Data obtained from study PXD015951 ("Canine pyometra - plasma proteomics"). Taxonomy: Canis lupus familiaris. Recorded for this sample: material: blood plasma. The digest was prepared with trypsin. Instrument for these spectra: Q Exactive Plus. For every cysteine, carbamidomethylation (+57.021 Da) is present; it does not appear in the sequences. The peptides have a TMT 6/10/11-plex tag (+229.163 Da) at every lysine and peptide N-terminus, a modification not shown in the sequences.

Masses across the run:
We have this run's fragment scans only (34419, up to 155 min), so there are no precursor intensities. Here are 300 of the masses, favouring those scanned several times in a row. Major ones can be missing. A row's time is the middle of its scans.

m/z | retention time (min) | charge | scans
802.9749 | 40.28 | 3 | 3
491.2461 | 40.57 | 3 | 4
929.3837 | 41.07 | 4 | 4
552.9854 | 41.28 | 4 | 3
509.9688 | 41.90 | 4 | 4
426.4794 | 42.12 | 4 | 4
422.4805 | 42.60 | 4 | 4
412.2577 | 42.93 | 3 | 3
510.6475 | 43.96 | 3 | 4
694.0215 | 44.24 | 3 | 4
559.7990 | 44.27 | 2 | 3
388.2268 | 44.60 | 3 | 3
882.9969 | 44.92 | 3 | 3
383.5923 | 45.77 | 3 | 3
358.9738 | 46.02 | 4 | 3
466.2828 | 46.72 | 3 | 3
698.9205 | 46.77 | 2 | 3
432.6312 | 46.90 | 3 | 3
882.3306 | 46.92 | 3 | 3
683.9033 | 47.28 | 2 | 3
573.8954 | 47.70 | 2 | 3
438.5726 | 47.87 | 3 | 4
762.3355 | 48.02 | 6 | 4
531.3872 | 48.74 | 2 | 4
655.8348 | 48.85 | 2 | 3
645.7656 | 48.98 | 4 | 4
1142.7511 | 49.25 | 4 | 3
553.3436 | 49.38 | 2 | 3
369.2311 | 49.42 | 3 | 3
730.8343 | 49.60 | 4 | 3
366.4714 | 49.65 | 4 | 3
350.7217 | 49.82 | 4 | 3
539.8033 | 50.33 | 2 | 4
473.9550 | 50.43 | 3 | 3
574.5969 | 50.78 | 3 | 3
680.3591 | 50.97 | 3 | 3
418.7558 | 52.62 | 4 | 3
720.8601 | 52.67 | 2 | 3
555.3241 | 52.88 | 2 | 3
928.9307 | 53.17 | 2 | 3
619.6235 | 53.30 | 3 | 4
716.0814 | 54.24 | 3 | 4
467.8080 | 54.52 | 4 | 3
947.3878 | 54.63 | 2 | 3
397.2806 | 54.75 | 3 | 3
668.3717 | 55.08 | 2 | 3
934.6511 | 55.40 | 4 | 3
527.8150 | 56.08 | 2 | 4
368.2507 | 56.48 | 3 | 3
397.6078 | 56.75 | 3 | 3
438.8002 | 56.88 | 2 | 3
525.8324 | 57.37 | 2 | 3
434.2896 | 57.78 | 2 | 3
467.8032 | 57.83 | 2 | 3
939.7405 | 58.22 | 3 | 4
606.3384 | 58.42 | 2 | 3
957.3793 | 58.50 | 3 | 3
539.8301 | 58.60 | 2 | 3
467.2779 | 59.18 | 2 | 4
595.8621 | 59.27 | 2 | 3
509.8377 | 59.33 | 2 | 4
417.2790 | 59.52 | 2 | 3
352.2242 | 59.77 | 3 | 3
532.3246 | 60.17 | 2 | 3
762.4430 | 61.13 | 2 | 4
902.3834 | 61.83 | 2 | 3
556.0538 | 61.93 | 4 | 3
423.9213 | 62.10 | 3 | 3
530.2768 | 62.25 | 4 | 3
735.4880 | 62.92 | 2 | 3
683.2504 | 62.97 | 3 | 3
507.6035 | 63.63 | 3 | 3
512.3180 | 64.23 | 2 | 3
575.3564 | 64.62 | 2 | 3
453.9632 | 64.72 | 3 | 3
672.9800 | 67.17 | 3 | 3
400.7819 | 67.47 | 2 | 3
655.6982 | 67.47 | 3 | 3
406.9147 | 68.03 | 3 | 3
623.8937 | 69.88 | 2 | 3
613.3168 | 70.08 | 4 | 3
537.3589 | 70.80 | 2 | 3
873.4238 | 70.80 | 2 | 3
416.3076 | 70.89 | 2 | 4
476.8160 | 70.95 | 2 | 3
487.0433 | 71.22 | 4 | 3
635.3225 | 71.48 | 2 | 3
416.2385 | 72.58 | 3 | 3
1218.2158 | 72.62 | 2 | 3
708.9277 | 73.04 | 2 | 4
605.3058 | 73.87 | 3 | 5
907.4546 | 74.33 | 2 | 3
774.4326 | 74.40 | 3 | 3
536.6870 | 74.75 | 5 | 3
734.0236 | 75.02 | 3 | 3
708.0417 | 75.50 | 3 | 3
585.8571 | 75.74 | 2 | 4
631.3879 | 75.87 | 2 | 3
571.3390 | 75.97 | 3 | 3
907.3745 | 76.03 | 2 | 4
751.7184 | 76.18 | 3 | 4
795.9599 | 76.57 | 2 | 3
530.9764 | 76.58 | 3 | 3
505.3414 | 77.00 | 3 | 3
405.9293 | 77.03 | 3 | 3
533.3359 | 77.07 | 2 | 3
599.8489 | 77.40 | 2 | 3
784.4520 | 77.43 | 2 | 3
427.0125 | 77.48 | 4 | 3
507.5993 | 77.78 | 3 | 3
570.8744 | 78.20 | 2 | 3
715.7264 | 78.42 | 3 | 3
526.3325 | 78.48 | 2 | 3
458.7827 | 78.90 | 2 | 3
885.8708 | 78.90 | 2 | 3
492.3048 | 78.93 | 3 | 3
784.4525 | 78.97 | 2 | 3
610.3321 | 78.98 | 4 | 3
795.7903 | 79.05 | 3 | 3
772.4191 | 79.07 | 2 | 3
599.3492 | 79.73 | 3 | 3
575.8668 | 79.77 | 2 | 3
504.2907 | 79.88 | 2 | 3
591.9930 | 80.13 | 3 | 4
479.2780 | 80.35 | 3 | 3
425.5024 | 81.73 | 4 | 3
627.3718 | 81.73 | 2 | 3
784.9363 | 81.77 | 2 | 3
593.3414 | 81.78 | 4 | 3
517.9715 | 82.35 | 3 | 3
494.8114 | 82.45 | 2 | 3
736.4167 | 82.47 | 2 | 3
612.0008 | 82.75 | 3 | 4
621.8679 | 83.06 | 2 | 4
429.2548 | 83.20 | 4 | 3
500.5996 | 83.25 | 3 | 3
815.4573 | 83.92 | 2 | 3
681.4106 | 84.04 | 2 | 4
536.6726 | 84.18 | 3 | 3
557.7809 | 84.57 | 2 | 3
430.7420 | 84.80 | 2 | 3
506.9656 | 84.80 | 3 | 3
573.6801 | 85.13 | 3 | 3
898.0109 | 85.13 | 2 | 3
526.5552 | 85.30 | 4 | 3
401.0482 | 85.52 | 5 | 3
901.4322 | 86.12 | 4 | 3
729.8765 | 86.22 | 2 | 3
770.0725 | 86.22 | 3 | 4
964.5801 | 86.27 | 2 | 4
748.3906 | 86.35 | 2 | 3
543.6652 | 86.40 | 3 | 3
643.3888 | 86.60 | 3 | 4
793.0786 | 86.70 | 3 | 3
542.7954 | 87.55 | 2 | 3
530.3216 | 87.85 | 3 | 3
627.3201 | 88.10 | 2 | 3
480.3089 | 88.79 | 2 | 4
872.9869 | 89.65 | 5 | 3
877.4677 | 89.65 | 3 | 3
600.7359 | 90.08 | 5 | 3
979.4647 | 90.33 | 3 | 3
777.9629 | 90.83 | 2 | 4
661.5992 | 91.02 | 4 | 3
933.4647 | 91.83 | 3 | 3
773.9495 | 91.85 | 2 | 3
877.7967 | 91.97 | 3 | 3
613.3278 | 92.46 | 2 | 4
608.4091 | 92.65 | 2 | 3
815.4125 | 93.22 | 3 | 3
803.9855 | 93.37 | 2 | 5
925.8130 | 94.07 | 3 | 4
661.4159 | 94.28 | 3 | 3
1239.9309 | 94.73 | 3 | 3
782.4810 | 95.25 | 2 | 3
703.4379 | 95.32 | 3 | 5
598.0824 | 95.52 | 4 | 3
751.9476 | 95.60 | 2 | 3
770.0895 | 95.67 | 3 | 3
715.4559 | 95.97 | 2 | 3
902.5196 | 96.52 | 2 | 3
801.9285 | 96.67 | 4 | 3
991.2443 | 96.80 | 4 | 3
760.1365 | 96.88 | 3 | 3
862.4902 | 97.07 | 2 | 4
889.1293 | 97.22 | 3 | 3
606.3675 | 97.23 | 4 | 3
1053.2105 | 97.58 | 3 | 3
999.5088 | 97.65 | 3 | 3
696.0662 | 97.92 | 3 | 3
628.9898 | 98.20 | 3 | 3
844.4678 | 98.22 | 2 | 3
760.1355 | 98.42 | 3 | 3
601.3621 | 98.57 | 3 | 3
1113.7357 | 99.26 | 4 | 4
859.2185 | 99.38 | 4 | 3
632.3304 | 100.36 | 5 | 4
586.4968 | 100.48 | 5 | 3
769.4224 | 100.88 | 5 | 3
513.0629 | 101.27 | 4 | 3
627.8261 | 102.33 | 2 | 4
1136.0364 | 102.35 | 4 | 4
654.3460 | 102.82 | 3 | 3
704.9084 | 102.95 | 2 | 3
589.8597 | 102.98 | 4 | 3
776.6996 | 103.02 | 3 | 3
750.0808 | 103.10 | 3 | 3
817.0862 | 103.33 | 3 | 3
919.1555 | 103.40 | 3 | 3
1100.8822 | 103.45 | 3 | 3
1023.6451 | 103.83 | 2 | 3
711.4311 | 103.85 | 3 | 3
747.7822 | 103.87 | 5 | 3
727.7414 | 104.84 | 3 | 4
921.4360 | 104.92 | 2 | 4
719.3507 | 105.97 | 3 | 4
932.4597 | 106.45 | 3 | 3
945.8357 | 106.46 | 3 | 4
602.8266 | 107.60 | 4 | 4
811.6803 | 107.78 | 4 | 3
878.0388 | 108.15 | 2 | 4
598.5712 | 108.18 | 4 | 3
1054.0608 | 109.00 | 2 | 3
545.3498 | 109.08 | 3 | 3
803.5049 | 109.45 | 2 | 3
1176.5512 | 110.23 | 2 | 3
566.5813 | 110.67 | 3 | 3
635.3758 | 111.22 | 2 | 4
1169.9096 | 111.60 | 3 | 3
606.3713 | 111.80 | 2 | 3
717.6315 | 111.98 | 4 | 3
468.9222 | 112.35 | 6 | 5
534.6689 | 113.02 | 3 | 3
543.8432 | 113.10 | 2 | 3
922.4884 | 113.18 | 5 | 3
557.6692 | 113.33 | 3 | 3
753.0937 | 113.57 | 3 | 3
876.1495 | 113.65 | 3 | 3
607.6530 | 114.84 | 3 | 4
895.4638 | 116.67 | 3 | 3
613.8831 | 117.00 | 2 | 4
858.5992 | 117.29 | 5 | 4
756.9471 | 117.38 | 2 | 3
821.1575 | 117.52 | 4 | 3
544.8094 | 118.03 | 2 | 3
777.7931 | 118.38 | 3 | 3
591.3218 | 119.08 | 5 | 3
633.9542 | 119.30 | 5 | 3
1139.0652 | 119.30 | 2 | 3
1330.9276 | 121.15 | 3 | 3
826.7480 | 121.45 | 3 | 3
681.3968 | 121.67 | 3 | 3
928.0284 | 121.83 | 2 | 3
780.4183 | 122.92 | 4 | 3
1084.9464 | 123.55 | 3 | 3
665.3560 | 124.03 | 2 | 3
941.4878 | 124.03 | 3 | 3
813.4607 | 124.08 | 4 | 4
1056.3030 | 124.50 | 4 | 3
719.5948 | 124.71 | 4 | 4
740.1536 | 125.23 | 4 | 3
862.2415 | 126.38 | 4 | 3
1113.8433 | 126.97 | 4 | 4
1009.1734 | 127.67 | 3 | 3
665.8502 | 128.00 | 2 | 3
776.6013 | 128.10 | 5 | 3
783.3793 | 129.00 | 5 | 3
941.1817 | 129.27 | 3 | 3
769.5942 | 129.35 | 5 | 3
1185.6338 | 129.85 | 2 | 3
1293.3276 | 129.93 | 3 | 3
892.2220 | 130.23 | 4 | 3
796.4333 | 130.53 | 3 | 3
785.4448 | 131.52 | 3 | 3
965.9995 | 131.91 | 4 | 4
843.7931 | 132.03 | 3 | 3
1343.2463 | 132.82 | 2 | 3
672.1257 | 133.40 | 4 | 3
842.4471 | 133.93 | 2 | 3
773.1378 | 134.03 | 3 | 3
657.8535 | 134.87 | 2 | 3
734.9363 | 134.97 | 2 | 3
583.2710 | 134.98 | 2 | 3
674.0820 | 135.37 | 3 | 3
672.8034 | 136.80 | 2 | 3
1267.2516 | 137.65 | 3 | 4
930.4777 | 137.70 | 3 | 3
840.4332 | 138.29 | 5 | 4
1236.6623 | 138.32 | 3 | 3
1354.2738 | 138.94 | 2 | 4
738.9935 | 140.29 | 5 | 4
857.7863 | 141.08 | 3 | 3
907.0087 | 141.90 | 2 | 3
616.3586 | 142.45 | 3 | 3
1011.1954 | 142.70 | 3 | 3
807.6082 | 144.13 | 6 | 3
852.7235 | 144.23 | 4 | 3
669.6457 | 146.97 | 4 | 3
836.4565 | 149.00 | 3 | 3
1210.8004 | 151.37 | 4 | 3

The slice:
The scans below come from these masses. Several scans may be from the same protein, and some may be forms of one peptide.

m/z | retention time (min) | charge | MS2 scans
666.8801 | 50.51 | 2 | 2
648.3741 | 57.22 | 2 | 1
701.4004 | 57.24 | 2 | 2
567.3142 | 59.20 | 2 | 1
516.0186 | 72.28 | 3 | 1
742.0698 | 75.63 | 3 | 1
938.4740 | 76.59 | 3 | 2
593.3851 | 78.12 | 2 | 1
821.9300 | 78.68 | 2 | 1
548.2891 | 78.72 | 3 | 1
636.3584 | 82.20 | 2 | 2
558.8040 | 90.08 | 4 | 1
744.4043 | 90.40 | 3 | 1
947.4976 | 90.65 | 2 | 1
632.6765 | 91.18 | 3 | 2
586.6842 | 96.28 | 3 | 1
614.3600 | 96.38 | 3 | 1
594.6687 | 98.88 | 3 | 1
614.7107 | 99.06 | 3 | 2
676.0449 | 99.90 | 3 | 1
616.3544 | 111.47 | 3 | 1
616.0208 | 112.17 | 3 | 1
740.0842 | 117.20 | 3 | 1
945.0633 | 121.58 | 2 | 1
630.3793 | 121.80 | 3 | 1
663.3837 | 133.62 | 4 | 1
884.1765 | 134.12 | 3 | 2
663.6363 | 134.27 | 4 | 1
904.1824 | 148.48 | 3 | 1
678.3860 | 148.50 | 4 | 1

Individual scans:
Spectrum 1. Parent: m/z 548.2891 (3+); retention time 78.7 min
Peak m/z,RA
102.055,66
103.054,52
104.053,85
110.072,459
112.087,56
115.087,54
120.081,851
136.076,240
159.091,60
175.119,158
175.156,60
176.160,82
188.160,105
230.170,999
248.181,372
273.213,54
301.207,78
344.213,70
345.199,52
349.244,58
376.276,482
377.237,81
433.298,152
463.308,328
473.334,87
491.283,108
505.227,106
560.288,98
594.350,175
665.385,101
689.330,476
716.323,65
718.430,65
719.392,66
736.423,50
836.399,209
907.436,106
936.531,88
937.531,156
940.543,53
Top hit: NSEEFAAAMSK
Estimated probability: 99%
From: Apolipoprotein B (APOB, A0A8I3S4D1)
Fragment ions:
m/z 376.276: y1+
m/z 463.308: y2+
m/z 594.350: y3+
m/z 665.385: y4+
m/z 736.423: y5+
m/z 344.213: b1+
m/z 560.288: b3+
m/z 689.330: b4+
m/z 836.399: b5+
m/z 907.436: b6+
m/z 719.392: y5-NH3+
m/z 102.055: immonium E
m/z 104.053: immonium M
m/z 120.081: immonium F
m/z 230.170: whole tag

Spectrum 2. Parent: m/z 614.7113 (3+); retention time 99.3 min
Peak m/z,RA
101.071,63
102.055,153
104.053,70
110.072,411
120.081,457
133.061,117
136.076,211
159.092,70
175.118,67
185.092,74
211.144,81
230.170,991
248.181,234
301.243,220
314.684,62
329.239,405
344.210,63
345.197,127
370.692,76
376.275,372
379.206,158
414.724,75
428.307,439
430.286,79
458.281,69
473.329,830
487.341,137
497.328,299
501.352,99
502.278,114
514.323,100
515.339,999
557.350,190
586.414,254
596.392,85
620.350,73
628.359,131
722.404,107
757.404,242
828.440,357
Top hit: GLNNEALTTLLPK
Estimated probability: 99%
From: Apolipoprotein B (APOB, A0A8I3S4D1)
Fragment ions:
m/z 376.275: y1+
m/z 473.329: y2+
m/z 586.414: y3+
m/z 514.323: b3+
m/z 628.359: b4+
m/z 757.404: b5+
m/z 828.440: b6+
m/z 102.055: immonium E
m/z 230.170: whole tag

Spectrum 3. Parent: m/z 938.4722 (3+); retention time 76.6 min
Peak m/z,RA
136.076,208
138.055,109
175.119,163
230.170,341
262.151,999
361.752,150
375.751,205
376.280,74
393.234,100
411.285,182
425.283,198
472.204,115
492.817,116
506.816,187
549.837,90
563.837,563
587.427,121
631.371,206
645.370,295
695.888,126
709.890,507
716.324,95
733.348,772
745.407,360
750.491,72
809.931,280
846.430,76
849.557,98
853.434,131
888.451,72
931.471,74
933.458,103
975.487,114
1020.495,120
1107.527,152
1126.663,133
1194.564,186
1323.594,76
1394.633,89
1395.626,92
Top hit: KYVYNYEAESSSSIPGTTDSR with an M+1 precursor
Estimated probability: 99%
From: Apolipoprotein B (APOB, A0A8I3S4D1)
Fragment ions:
m/z 175.119: y1+
m/z 262.151: y2+
m/z 733.348: y7+
m/z 846.430: y8+
m/z 933.458: y9+
m/z 1020.495: y10+
m/z 1107.527: y11+
m/z 1194.564: y12+
m/z 1323.594: y13+
m/z 1394.633: y14+
m/z 587.427: b1+
m/z 750.491: b2+
m/z 375.751: b2++
m/z 849.557: b3+
m/z 425.283: b3++
m/z 506.816: b4++
m/z 1126.663: b5+
m/z 563.837: b5++
m/z 645.370: b6++
m/z 709.890: b7++
m/z 745.407: b8++
m/z 809.931: b9++
m/z 716.324: y7-NH3+
m/z 888.451: b11-NH3++
m/z 931.471: b12-H2O++
m/z 975.487: b13-NH3++
m/z 472.204: int. PGTTD
m/z 136.076: immonium Y
m/z 230.170: whole tag
m/z 1395.626: y14+ iso1

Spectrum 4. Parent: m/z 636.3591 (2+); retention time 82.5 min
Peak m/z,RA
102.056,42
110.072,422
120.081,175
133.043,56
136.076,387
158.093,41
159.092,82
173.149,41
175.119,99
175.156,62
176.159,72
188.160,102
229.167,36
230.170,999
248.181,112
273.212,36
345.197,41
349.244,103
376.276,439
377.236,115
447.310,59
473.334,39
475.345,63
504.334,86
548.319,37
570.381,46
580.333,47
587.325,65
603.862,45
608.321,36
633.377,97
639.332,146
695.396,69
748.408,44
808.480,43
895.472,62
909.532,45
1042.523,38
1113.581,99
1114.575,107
Top hit: FFDEGAK
Estimated probability: 99%
From: Apolipoprotein B (APOB, A0A8I3S4D1)
Fragment ions:
m/z 376.276: y1+
m/z 447.310: y2+
m/z 504.334: y3+
m/z 633.377: y4+
m/z 748.408: y5+
m/z 895.472: y6+
m/z 377.236: b1+
m/z 639.332: b3+
m/z 349.244: a1+
m/z 102.056: immonium E
m/z 120.081: immonium F
m/z 230.170: whole tag

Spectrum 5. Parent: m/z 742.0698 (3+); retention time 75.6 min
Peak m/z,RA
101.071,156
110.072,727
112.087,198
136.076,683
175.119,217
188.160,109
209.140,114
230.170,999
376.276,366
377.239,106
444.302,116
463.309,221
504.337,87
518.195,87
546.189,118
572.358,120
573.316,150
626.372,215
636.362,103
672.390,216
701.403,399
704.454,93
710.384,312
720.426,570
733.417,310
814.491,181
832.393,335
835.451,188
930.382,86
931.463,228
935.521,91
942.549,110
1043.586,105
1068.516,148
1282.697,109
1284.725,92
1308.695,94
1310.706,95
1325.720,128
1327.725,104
Top hit: TIQELQTLHVSEQNAQR
Estimated probability: 99%
From: Apolipoprotein B (APOB, A0A8I3S4D1)
Fragment ions:
m/z 175.119: y1+
m/z 832.393: y7+
m/z 931.463: y8+
m/z 1068.516: y9+
m/z 444.302: b2+
m/z 572.358: b3+
m/z 701.403: b4+
m/z 814.491: b5+
m/z 942.549: b6+
m/z 1043.586: b7+
m/z 101.071: immonium Q
m/z 110.072: immonium H
m/z 112.087: immonium R-NH3
m/z 230.170: whole tag

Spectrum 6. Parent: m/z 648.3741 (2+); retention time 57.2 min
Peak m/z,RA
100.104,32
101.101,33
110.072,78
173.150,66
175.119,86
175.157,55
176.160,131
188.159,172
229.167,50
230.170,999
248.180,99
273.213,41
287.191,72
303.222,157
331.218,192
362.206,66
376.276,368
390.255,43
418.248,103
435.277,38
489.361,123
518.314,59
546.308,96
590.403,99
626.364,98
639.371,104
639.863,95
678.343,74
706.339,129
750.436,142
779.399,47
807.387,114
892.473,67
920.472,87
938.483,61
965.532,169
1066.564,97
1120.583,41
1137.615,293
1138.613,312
Top hit: TSQCTLK
Estimated probability: 99%
From: Apolipoprotein B (APOB, A0A8I3S4D1)
Fragment ions:
m/z 376.276: y1+
m/z 489.361: y2+
m/z 590.403: y3+
m/z 750.436: y4+
m/z 965.532: y6+
m/z 331.218: b1+
m/z 418.248: b2+
m/z 546.308: b3+
m/z 706.339: b4+
m/z 807.387: b5+
m/z 920.472: b6+
m/z 303.222: a1+
m/z 390.255: a2+
m/z 518.314: a3+
m/z 678.343: a4+
m/z 892.473: a6+
m/z 639.371: parent-H2O++
m/z 639.863: parent-NH3++
m/z 230.170: whole tag

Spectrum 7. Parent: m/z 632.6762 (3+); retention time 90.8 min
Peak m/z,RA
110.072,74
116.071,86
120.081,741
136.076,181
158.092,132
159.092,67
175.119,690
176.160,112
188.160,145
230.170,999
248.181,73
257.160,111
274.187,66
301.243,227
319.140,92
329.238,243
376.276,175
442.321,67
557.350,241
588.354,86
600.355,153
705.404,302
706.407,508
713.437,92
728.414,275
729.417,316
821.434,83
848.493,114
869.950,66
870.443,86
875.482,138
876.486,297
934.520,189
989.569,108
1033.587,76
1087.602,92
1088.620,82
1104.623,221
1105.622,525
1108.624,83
Top hit: LQEIFSTAQEQQSR with an M+2 precursor
Estimated probability: 20%
Runners-up: VISEDGPAAQAPEQVR (10%)
More than one peptide fits the precursor and some of the fragments.
From: Apolipoprotein B (APOB, A0A8I3S4D1), if the peptide is right
Fragment ions, assuming the first:
m/z 175.119: y1+
m/z 600.355: b3+
m/z 713.437: b4+
m/z 158.092: y1-NH3+
m/z 120.081: immonium F
m/z 230.170: whole tag

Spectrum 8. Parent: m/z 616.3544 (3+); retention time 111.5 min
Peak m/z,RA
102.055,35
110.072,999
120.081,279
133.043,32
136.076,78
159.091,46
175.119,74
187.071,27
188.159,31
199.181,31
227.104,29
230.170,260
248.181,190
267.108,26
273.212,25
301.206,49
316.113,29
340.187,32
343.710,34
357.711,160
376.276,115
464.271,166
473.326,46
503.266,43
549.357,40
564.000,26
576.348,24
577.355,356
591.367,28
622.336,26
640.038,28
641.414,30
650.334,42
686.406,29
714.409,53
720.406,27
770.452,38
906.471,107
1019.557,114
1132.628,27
Top hit: AYLHILGEELGFVR with an M+1 precursor
Estimated probability: 99%
From: Apolipoprotein B (APOB, A0A8I3S4D1)
Fragment ions:
m/z 175.119: y1+
m/z 591.367: y5+
m/z 720.406: y6+
m/z 906.471: y8+
m/z 1019.557: y9+
m/z 1132.628: y10+
m/z 301.206: b1+
m/z 464.271: b2+
m/z 577.355: b3+
m/z 714.409: b4+
m/z 357.711: b4++
m/z 273.212: a1+
m/z 549.357: a3+
m/z 187.071: int. GE
m/z 316.113: int. GEE
m/z 102.055: immonium E
m/z 110.072: immonium H
m/z 120.081: immonium F
m/z 136.076: immonium Y
m/z 230.170: whole tag

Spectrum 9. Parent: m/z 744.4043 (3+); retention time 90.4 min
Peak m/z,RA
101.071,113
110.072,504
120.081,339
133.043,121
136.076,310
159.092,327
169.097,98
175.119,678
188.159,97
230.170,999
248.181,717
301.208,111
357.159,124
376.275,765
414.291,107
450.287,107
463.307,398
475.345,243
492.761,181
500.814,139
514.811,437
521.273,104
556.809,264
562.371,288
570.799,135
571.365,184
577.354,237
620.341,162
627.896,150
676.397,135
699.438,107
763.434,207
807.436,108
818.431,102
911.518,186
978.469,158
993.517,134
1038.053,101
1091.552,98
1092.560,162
Top hit: ALYWVDDQVPDHVSK with an M+1 precursor
Estimated probability: 99%
From: Apolipoprotein B (APOB, A0A8I3S4D1)
Fragment ions:
m/z 376.275: y1+
m/z 463.307: y2+
m/z 562.371: y3+
m/z 699.438: y4+
m/z 911.518: y6+
m/z 301.208: b1+
m/z 414.291: b2+
m/z 577.354: b3+
m/z 763.434: b4+
m/z 1092.560: b7+
m/z 818.431: y12-H2O++
m/z 101.071: immonium Q
m/z 110.072: immonium H
m/z 136.076: immonium Y
m/z 159.092: immonium W
m/z 230.170: whole tag

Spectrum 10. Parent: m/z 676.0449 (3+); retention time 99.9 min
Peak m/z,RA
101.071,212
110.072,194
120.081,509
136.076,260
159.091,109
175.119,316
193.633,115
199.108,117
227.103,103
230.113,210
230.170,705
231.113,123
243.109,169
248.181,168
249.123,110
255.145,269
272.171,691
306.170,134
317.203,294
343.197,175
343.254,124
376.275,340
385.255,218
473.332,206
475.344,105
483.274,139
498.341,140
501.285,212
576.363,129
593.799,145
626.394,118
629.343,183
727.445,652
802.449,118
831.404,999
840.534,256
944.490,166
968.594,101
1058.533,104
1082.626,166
Top hit: SPSQSDINQITQLLPR
Estimated probability: 99%
From: Apolipoprotein B (APOB, A0A8I3S4D1)
Fragment ions:
m/z 175.119: y1+
m/z 272.171: y2+
m/z 385.255: y3+
m/z 498.341: y4+
m/z 626.394: y5+
m/z 727.445: y6+
m/z 840.534: y7+
m/z 968.594: y8+
m/z 1082.626: y9+
m/z 317.203: b1+
m/z 501.285: b3+
m/z 629.343: b4+
m/z 831.404: b6+
m/z 944.490: b7+
m/z 1058.533: b8+
m/z 255.145: y2-NH3+
m/z 483.274: b3-H2O+
m/z 230.113: int. TQ
m/z 243.109: int. NQ
m/z 343.197: int. QIT
m/z 101.071: immonium Q
m/z 230.170: whole tag

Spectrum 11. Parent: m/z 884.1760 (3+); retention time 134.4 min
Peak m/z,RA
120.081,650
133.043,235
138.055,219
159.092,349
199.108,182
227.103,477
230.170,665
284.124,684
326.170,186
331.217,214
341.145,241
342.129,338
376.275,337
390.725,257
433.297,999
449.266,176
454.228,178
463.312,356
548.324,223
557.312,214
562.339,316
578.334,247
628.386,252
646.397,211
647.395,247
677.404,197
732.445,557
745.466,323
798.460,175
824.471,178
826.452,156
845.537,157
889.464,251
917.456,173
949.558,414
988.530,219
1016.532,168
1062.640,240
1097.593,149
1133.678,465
Top hit: TTLTVFGLAPADLFEIGLEGK
Estimated probability: 99%
From: Apolipoprotein B (APOB, A0A8I3S4D1)
Fragment ions:
m/z 376.275: y1+
m/z 433.297: y2+
m/z 562.339: y3+
m/z 732.445: y5+
m/z 845.537: y6+
m/z 331.217: b1+
m/z 646.397: b4+
m/z 745.466: b5+
m/z 949.558: b7+
m/z 1062.640: b8+
m/z 1133.678: b9+
m/z 628.386: b4-H2O+
m/z 284.124: int. PAD
m/z 120.081: immonium F
m/z 230.170: whole tag
Likely co-fragmented peptide: TPEVTCVVVDLDPEDPEVQISWFVDGK (4+, m/z 883.71): y3+ 548.324, b3+ 557.312, y4+ 647.395, b6+ 917.456, b7+ 1016.532

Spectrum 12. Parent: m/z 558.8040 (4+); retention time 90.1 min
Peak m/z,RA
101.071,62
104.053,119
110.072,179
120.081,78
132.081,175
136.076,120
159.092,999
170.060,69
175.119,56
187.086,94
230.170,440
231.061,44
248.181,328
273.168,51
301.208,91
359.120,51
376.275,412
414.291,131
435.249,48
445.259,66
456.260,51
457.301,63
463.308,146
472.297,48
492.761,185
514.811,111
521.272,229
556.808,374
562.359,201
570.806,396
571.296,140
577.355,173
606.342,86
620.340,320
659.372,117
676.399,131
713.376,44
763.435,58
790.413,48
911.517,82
Top hit: ALYWVDDQVPDHVSK with an M+2 precursor
Estimated probability: 95%
From: Apolipoprotein B (APOB, A0A8I3S4D1)
Fragment ions:
m/z 376.275: y1+
m/z 463.308: y2+
m/z 911.517: y6+
m/z 456.260: y6++
m/z 301.208: b1+
m/z 414.291: b2+
m/z 577.355: b3+
m/z 763.435: b4+
m/z 359.120: int. DDQ
m/z 101.071: immonium Q
m/z 110.072: immonium H
m/z 136.076: immonium Y
m/z 159.092: immonium W
m/z 230.170: whole tag

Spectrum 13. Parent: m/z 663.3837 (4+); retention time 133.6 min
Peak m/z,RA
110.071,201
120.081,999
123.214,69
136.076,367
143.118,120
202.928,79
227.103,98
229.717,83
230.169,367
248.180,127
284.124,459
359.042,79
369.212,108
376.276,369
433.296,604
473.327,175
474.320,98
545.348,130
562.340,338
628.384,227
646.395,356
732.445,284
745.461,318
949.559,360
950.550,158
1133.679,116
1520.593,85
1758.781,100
Same neutral mass as scan 11, in a different charge state. Shared peaks include that scan's b4+, b5+, b7+, b9+, y1+, y2+, y3+ and y5+.
Top hit: TTLTVFGLAPADLFEIGLEGK
Estimated probability: 90%
From: Apolipoprotein B (APOB, A0A8I3S4D1)
Fragment ions:
m/z 376.276: y1+
m/z 433.296: y2+
m/z 562.340: y3+
m/z 732.445: y5+
m/z 545.348: b3+
m/z 646.395: b4+
m/z 745.461: b5+
m/z 949.559: b7+
m/z 1133.679: b9+
m/z 628.384: b4-H2O+
m/z 284.124: int. PAD
m/z 120.081: immonium F
m/z 230.169: whole tag

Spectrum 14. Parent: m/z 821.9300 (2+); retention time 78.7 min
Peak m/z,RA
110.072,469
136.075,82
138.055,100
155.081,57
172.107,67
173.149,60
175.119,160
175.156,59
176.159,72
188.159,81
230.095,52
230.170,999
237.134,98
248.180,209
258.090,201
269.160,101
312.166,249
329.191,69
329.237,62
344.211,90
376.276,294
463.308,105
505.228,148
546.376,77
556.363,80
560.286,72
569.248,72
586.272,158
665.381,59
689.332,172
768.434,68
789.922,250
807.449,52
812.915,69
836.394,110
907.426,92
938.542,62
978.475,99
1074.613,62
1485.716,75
The same neutral mass as scan 1, in a different charge state and at about the same time. The peaks in common include that scan's b1+, b3+, b4+, b5+, b6+, y1+, y2+ and y4+.
Top hit: NSEEFAAAMSK
Estimated probability: 99%
From: Apolipoprotein B (APOB, A0A8I3S4D1)
Fragment ions:
m/z 376.276: y1+
m/z 463.308: y2+
m/z 665.381: y4+
m/z 807.449: y6+
m/z 344.211: b1+
m/z 560.286: b3+
m/z 689.332: b4+
m/z 836.394: b5+
m/z 907.426: b6+
m/z 978.475: b7+
m/z 812.915: parent-H2O++
m/z 230.170: whole tag

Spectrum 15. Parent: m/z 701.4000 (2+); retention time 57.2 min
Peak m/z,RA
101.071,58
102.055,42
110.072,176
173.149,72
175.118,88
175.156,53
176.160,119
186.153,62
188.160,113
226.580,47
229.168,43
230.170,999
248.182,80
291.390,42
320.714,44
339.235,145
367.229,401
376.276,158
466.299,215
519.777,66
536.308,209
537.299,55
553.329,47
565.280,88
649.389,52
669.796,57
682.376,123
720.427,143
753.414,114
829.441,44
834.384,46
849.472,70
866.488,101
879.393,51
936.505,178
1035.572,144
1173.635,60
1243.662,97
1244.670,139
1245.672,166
Top hit: HVSEAICK
Estimated probability: 99%
From: Apolipoprotein B (APOB, A0A8I3S4D1)
Fragment ions:
m/z 376.276: y1+
m/z 536.308: y2+
m/z 649.389: y3+
m/z 720.427: y4+
m/z 849.472: y5+
m/z 936.505: y6+
m/z 1035.572: y7+
m/z 367.229: b1+
m/z 466.299: b2+
m/z 553.329: b3+
m/z 682.376: b4+
m/z 753.414: b5+
m/z 866.488: b6+
m/z 339.235: a1+
m/z 102.055: immonium E
m/z 110.072: immonium H
m/z 230.170: whole tag

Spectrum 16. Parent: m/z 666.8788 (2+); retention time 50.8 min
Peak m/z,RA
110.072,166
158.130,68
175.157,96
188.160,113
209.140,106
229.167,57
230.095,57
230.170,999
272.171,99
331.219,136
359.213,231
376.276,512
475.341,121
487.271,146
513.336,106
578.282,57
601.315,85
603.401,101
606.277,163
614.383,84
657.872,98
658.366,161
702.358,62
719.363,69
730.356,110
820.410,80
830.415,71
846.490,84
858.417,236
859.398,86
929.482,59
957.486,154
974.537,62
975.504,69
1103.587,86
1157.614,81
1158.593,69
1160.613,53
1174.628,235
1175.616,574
Top hit: EQNEQVK
Estimated probability: 99%
From: Apolipoprotein B (APOB, A0A8I3S4D1)
Fragment ions:
m/z 376.276: y1+
m/z 475.341: y2+
m/z 603.401: y3+
m/z 846.490: y5+
m/z 974.537: y6+
m/z 359.213: b1+
m/z 487.271: b2+
m/z 601.315: b3+
m/z 730.356: b4+
m/z 858.417: b5+
m/z 957.486: b6+
m/z 331.219: a1+
m/z 702.358: a4+
m/z 830.415: a5+
m/z 929.482: a6+
m/z 657.872: parent-H2O++
m/z 658.366: parent-NH3++
m/z 230.170: whole tag

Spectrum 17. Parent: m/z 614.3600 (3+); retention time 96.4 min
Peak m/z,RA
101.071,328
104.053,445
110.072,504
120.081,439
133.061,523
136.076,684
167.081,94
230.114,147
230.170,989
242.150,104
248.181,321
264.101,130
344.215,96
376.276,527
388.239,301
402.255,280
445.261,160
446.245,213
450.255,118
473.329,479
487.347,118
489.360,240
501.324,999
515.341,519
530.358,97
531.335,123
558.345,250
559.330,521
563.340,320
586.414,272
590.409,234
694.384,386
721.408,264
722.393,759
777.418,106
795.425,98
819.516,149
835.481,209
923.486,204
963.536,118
Top hit: YGIMTQVTQTLK
Estimated probability: 99%
From: Apolipoprotein B (APOB, A0A8I3S4D1)
Fragment ions:
m/z 376.276: y1+
m/z 489.360: y2+
m/z 590.409: y3+
m/z 819.516: y5+
m/z 450.255: b2+
m/z 563.340: b3+
m/z 694.384: b4+
m/z 795.425: b5+
m/z 923.486: b6+
m/z 777.418: b5-H2O+
m/z 101.071: immonium Q
m/z 104.053: immonium M
m/z 136.076: immonium Y
m/z 230.170: whole tag

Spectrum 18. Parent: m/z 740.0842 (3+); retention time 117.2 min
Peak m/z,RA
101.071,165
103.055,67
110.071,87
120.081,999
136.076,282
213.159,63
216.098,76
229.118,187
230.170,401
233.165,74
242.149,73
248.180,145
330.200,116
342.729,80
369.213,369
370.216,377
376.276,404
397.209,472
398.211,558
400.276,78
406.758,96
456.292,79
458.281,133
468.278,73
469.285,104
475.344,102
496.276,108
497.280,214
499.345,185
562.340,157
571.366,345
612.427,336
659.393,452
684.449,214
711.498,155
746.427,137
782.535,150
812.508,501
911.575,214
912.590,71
Top hit: EVLLQVFLDDASPGEK
Estimated probability: 99%
From: Apolipoprotein B (APOB, A0A8I3S4D1)
Fragment ions:
m/z 376.276: y1+
m/z 562.340: y3+
m/z 659.393: y4+
m/z 330.200: y4++
m/z 746.427: y5+
m/z 458.281: b2+
m/z 571.366: b3+
m/z 684.449: b4+
m/z 812.508: b5+
m/z 911.575: b6+
m/z 213.159: int. VL
m/z 229.118: int. LD
m/z 242.149: int. LQ
m/z 101.071: immonium Q
m/z 120.081: immonium F
m/z 230.170: whole tag

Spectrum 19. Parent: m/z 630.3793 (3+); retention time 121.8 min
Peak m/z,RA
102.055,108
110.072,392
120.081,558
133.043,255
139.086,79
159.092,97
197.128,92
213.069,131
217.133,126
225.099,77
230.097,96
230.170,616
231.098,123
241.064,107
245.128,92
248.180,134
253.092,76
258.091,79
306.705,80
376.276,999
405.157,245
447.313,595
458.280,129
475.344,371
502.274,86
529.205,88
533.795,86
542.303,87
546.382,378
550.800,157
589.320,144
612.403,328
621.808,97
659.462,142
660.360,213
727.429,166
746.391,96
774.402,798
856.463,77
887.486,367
Top hit: VEMANLLTELVAK
Estimated probability: 99%
From: Apolipoprotein B (APOB, A0A8I3S4D1)
Fragment ions:
m/z 376.276: y1+
m/z 447.313: y2+
m/z 546.382: y3+
m/z 659.462: y4+
m/z 458.280: b2+
m/z 589.320: b3+
m/z 660.360: b4+
m/z 774.402: b5+
m/z 887.486: b6+
m/z 231.098: int. TE
m/z 102.055: immonium E
m/z 230.170: whole tag

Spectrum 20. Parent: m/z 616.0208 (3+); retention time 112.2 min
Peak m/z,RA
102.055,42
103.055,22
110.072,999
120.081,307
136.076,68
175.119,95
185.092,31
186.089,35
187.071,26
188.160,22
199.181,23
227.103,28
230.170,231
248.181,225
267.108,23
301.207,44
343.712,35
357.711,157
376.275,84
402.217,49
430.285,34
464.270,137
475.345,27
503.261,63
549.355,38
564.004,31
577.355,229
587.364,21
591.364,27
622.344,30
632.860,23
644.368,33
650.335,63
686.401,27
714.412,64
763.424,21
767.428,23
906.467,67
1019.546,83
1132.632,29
Top hit: AYLHILGEELGFVR
Estimated probability: 99%
From: Apolipoprotein B (APOB, A0A8I3S4D1)
Fragment ions:
m/z 175.119: y1+
m/z 591.364: y5+
m/z 906.467: y8+
m/z 1019.546: y9+
m/z 1132.632: y10+
m/z 301.207: b1+
m/z 464.270: b2+
m/z 577.355: b3+
m/z 714.412: b4+
m/z 357.711: b4++
m/z 549.355: a3+
m/z 187.071: int. GE
m/z 102.055: immonium E
m/z 110.072: immonium H
m/z 120.081: immonium F
m/z 136.076: immonium Y
m/z 230.170: whole tag

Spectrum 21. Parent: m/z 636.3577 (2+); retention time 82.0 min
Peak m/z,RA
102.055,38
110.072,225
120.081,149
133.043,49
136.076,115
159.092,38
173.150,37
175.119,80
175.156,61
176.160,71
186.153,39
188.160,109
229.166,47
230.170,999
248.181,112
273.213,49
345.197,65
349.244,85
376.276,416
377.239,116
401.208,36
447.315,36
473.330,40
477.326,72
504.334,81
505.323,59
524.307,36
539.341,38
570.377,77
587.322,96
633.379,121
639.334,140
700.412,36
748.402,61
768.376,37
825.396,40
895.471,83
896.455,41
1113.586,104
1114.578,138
Same precursor as scan 4. Shared peaks include scan 4's b1+, b3+, y1+, y2+, y3+, y4+, y5+ and y6+.
Top hit: FFDEGAK
Estimated probability: 99%
From: Apolipoprotein B (APOB, A0A8I3S4D1)
Fragment ions:
m/z 376.276: y1+
m/z 447.315: y2+
m/z 504.334: y3+
m/z 633.379: y4+
m/z 748.402: y5+
m/z 895.471: y6+
m/z 377.239: b1+
m/z 524.307: b2+
m/z 639.334: b3+
m/z 768.376: b4+
m/z 825.396: b5+
m/z 349.244: a1+
m/z 102.055: immonium E
m/z 120.081: immonium F
m/z 230.170: whole tag

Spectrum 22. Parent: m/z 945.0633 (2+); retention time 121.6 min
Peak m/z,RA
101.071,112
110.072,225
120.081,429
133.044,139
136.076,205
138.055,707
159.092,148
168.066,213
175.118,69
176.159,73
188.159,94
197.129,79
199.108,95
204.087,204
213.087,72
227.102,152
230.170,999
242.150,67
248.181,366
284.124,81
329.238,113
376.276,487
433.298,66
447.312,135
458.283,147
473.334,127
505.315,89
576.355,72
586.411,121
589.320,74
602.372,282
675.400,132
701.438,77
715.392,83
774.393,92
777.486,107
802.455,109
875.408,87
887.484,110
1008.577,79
The same neutral mass as scan 19, in a different charge state and at about the same time. The peaks in common include that scan's b2+, b3+, b5+, b6+, y1+ and y2+.
Top hit: VEMANLLTELVAK
Estimated probability: 99%
From: Apolipoprotein B (APOB, A0A8I3S4D1)
Fragment ions:
m/z 376.276: y1+
m/z 447.312: y2+
m/z 329.238: b1+
m/z 458.283: b2+
m/z 589.320: b3+
m/z 774.393: b5+
m/z 887.484: b6+
m/z 230.170: whole tag

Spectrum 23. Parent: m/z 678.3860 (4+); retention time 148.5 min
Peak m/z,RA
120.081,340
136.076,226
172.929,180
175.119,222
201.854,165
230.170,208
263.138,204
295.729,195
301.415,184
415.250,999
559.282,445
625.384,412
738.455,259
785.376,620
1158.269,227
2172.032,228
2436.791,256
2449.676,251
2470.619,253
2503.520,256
Top hit: ANPLLIDVVTYLVALTPEPSAER
Estimated probability: 60%
From: Apolipoprotein B (APOB, A0A8I3S4D1), if the peptide is right
Fragment ions:
m/z 175.119: y1+
m/z 559.282: y5+
m/z 785.376: y7+
m/z 415.250: b2+
m/z 625.384: b4+
m/z 136.076: immonium Y
m/z 230.170: whole tag

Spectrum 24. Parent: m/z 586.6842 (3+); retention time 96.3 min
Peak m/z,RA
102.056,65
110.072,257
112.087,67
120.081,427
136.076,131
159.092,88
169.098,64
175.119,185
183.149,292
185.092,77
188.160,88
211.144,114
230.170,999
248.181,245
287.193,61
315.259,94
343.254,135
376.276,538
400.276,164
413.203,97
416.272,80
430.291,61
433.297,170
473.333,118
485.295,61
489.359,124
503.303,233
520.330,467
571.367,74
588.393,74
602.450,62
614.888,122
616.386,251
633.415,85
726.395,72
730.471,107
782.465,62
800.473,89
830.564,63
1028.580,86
Top hit: SVSLPSLDPISGK
Estimated probability: 99%
From: Apolipoprotein B (APOB, A0A8I3S4D1)
Fragment ions:
m/z 376.276: y1+
m/z 433.297: y2+
m/z 520.330: y3+
m/z 633.415: y4+
m/z 730.471: y5+
m/z 416.272: b2+
m/z 503.303: b3+
m/z 616.386: b4+
m/z 800.473: b6+
m/z 1028.580: b8+
m/z 485.295: b3-H2O+
m/z 782.465: b6-H2O+
m/z 588.393: a4+
m/z 413.203: int. PSLD
m/z 230.170: whole tag

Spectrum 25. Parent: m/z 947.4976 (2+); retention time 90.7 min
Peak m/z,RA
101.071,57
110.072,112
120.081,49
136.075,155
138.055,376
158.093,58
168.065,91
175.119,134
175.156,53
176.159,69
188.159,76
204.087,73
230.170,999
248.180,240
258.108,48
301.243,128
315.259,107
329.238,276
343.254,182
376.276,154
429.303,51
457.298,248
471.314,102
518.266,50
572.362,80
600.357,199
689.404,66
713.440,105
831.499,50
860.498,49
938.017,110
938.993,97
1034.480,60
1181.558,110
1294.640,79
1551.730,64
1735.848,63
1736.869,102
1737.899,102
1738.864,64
Top hit: LQEIFSTAQEQQSR
Estimated probability: 99%
From: Apolipoprotein B (APOB, A0A8I3S4D1)
Fragment ions:
m/z 175.119: y1+
m/z 518.266: y4+
m/z 1034.480: y9+
m/z 1181.558: y10+
m/z 1294.640: y11+
m/z 1551.730: y13+
m/z 343.254: b1+
m/z 471.314: b2+
m/z 600.357: b3+
m/z 713.440: b4+
m/z 860.498: b5+
m/z 158.093: y1-NH3+
m/z 315.259: a1+
m/z 572.362: a3+
m/z 938.993: parent-NH3++
m/z 101.071: immonium Q
m/z 120.081: immonium F
m/z 230.170: whole tag

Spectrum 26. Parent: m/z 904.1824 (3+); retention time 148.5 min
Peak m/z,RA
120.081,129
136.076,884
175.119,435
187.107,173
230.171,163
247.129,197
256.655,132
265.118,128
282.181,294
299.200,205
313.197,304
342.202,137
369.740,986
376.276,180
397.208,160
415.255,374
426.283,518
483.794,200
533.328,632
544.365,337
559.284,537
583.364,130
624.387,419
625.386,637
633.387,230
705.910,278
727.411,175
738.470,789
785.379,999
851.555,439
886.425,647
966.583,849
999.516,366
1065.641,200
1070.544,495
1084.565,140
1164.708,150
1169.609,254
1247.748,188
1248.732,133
Top hit: ANPLLIDVVTYLVALTPEPSAER
Estimated probability: 99%
From: Apolipoprotein B (APOB, A0A8I3S4D1)
Fragment ions:
m/z 175.119: y1+
m/z 559.284: y5+
m/z 785.379: y7+
m/z 886.425: y8+
m/z 999.516: y9+
m/z 1070.544: y10+
m/z 1169.609: y11+
m/z 415.255: b2+
m/z 625.386: b4+
m/z 738.470: b5+
m/z 851.555: b6+
m/z 966.583: b7+
m/z 1065.641: b8+
m/z 1164.708: b9+
m/z 1247.748: b10-H2O+
m/z 1248.732: b10-NH3+
m/z 265.118: int. TY
m/z 342.202: int. LID
m/z 136.076: immonium Y
m/z 230.171: whole tag

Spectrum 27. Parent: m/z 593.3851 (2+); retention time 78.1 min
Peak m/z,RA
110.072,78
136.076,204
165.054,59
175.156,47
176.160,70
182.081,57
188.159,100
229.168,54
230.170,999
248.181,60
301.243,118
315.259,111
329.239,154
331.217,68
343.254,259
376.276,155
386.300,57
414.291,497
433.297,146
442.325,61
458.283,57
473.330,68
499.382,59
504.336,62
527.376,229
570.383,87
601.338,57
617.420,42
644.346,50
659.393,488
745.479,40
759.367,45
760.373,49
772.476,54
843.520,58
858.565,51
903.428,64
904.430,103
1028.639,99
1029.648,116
Top hit: LAIPEGK
Estimated probability: 98%
From: Apolipoprotein B (APOB, A0A8I3S4D1)
Fragment ions:
m/z 376.276: y1+
m/z 433.297: y2+
m/z 659.393: y4+
m/z 772.476: y5+
m/z 843.520: y6+
m/z 343.254: b1+
m/z 414.291: b2+
m/z 527.376: b3+
m/z 315.259: a1+
m/z 386.300: a2+
m/z 499.382: a3+
m/z 230.170: whole tag

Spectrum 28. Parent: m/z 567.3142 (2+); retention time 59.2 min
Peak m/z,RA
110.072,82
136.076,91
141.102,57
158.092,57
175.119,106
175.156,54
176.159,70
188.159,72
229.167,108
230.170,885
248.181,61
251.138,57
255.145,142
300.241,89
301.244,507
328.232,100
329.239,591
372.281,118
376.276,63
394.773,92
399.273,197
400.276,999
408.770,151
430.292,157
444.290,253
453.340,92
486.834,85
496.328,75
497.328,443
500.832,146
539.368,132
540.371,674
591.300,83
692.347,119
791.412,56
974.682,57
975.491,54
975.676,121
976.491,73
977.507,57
Top hit: TMETVAPR
Estimated probability: 90%
From: Apolipoprotein B (APOB, A0A8I3S4D1)
Fragment ions:
m/z 175.119: y1+
m/z 591.300: b3+
m/z 692.347: b4+
m/z 791.412: b5+
m/z 158.092: y1-NH3+
m/z 255.145: y2-NH3+
m/z 230.170: whole tag

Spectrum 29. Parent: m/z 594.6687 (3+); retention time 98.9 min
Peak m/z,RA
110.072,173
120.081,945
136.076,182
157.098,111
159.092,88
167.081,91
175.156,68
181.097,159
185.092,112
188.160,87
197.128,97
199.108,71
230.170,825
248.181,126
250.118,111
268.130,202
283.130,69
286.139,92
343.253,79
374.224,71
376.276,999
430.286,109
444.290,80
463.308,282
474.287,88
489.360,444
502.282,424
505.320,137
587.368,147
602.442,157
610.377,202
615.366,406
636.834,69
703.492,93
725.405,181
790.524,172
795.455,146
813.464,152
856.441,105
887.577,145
Top hit: GSQLPTIMDFSK
Estimated probability: 99%
From: Apolipoprotein B (APOB, A0A8I3S4D1)
Fragment ions:
m/z 376.276: y1+
m/z 463.308: y2+
m/z 610.377: y3+
m/z 725.405: y4+
m/z 856.441: y5+
m/z 374.224: b2+
m/z 502.282: b3+
m/z 615.366: b4+
m/z 813.464: b6+
m/z 795.455: b6-H2O+
m/z 474.287: a3+
m/z 587.368: a4+
m/z 181.097: int. PT-H2O
m/z 199.108: int. PT
m/z 120.081: immonium F
m/z 230.170: whole tag

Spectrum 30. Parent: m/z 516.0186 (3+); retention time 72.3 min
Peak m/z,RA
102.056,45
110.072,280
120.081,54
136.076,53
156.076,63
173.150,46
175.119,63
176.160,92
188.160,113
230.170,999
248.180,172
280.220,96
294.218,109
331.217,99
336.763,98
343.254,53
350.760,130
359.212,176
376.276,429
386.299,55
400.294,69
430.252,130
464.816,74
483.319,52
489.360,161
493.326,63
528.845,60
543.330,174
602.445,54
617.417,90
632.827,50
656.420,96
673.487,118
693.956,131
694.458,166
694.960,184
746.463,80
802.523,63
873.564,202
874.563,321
Top hit: KLVEGALK with an M+1 precursor
Estimated probability: 99%
From: Apolipoprotein B (APOB, A0A8I3S4D1)
Fragment ions:
m/z 376.276: y1+
m/z 489.360: y2+
m/z 617.417: y4+
m/z 746.463: y5+
m/z 294.218: b1++
m/z 350.760: b2++
m/z 400.294: b3++
m/z 464.816: b4++
m/z 493.326: b5++
m/z 528.845: b6++
m/z 102.056: immonium E
m/z 230.170: whole tag

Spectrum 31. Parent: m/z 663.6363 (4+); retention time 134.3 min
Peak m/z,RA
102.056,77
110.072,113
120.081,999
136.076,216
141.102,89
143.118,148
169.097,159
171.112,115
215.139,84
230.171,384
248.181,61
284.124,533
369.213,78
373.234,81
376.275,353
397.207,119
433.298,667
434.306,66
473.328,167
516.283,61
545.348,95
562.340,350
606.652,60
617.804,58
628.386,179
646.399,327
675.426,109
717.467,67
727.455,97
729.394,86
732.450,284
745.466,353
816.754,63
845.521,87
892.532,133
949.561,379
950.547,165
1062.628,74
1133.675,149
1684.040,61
Top hit: TTLTVFGLAPADLFEIGLEGK with an M+1 precursor
Estimated probability: 99%
From: Apolipoprotein B (APOB, A0A8I3S4D1)
Fragment ions:
m/z 376.275: y1+
m/z 433.298: y2+
m/z 562.340: y3+
m/z 675.426: y4+
m/z 732.450: y5+
m/z 845.521: y6+
m/z 545.348: b3+
m/z 646.399: b4+
m/z 745.466: b5+
m/z 892.532: b6+
m/z 949.561: b7+
m/z 1062.628: b8+
m/z 1133.675: b9+
m/z 628.386: b4-H2O+
m/z 727.455: b5-H2O+
m/z 717.467: a5+
m/z 141.102: int. AP-CO
m/z 143.118: int. GL-CO
m/z 169.097: int. AP
m/z 171.112: int. GL
m/z 215.139: int. TL
m/z 284.124: int. PAD
m/z 397.207: int. PADL
m/z 102.056: immonium E
m/z 120.081: immonium F
m/z 230.171: whole tag

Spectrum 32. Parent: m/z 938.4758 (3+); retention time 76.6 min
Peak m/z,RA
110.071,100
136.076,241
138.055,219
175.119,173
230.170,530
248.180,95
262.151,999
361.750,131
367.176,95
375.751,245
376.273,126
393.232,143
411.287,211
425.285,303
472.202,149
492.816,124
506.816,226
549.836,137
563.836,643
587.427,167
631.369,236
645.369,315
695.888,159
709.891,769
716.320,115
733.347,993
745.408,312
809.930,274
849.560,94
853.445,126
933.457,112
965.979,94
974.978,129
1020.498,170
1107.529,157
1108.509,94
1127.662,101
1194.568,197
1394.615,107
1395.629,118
Top hit: KYVYNYEAESSSSIPGTTDSR with an M+1 precursor
Estimated probability: 99%
From: Apolipoprotein B (APOB, A0A8I3S4D1)
Fragment ions:
m/z 175.119: y1+
m/z 262.151: y2+
m/z 733.347: y7+
m/z 367.176: y7++
m/z 933.457: y9+
m/z 1020.498: y10+
m/z 1107.529: y11+
m/z 1194.568: y12+
m/z 587.427: b1+
m/z 375.751: b2++
m/z 849.560: b3+
m/z 425.285: b3++
m/z 506.816: b4++
m/z 563.836: b5++
m/z 645.369: b6++
m/z 709.891: b7++
m/z 745.408: b8++
m/z 809.930: b9++
m/z 853.445: b10++
m/z 716.320: y7-NH3+
m/z 974.978: b13-H2O++
m/z 472.202: int. PGTTD
m/z 136.076: immonium Y
m/z 230.170: whole tag

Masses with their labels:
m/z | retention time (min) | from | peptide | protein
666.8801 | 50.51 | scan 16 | EQNEQVK | APOB
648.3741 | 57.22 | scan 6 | TSQCTLK | APOB
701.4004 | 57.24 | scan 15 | HVSEAICK | APOB
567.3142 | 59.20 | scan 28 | TMETVAPR | APOB
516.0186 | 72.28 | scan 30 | KLVEGALK with an M+1 precursor | APOB
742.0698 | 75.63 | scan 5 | TIQELQTLHVSEQNAQR | APOB
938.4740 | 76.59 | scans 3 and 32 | KYVYNYEAESSSSIPGTTDSR with an M+1 precursor | APOB
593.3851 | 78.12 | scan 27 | LAIPEGK | APOB
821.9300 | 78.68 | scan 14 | NSEEFAAAMSK | APOB
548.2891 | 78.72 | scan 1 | NSEEFAAAMSK | APOB
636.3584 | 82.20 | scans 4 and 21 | FFDEGAK | APOB
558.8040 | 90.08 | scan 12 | ALYWVDDQVPDHVSK with an M+2 precursor | APOB
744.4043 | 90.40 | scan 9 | ALYWVDDQVPDHVSK with an M+1 precursor | APOB
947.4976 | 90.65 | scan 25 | LQEIFSTAQEQQSR | APOB
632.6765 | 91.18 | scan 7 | LQEIFSTAQEQQSR with an M+2 precursor (only a guess) | APOB, if the peptide is right
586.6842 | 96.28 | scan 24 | SVSLPSLDPISGK | APOB
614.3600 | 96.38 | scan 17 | YGIMTQVTQTLK | APOB
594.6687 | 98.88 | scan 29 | GSQLPTIMDFSK | APOB
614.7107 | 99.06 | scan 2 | GLNNEALTTLLPK | APOB
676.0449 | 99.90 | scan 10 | SPSQSDINQITQLLPR | APOB
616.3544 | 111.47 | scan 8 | AYLHILGEELGFVR with an M+1 precursor | APOB
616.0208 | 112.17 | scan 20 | AYLHILGEELGFVR | APOB
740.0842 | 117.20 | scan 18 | EVLLQVFLDDASPGEK | APOB
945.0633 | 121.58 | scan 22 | VEMANLLTELVAK | APOB
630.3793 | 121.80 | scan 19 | VEMANLLTELVAK | APOB
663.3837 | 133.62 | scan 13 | TTLTVFGLAPADLFEIGLEGK | APOB
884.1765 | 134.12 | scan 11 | TTLTVFGLAPADLFEIGLEGK | APOB
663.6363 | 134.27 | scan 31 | TTLTVFGLAPADLFEIGLEGK with an M+1 precursor | APOB
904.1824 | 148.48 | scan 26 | ANPLLIDVVTYLVALTPEPSAER | APOB
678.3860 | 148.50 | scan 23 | ANPLLIDVVTYLVALTPEPSAER (uncertain) | APOB, if the peptide is right

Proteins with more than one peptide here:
- Scans 1, 2, 3, 4, 5, 6, 8, 9, 10, 11, 12, 13, 14, 15, 16, 17, 18, 19, 20, 21, 22, 24, 25, 26, 27, 28, 29, 30, 31 and 32: 22 peptides of Apolipoprotein B (APOB, A0A8I3S4D1). These scans cover residues 46-66, 89-95, 113-123, 128-134, 250-257, 271-282, 293-299, 323-339, 352-364, 398-434, 493-500, 537-552, 563-585, 608-627, 637-649, 670-690, 713-727, 770-783 and 859-871 of its 4446 residues. Scans 7 and 23 may belong here too.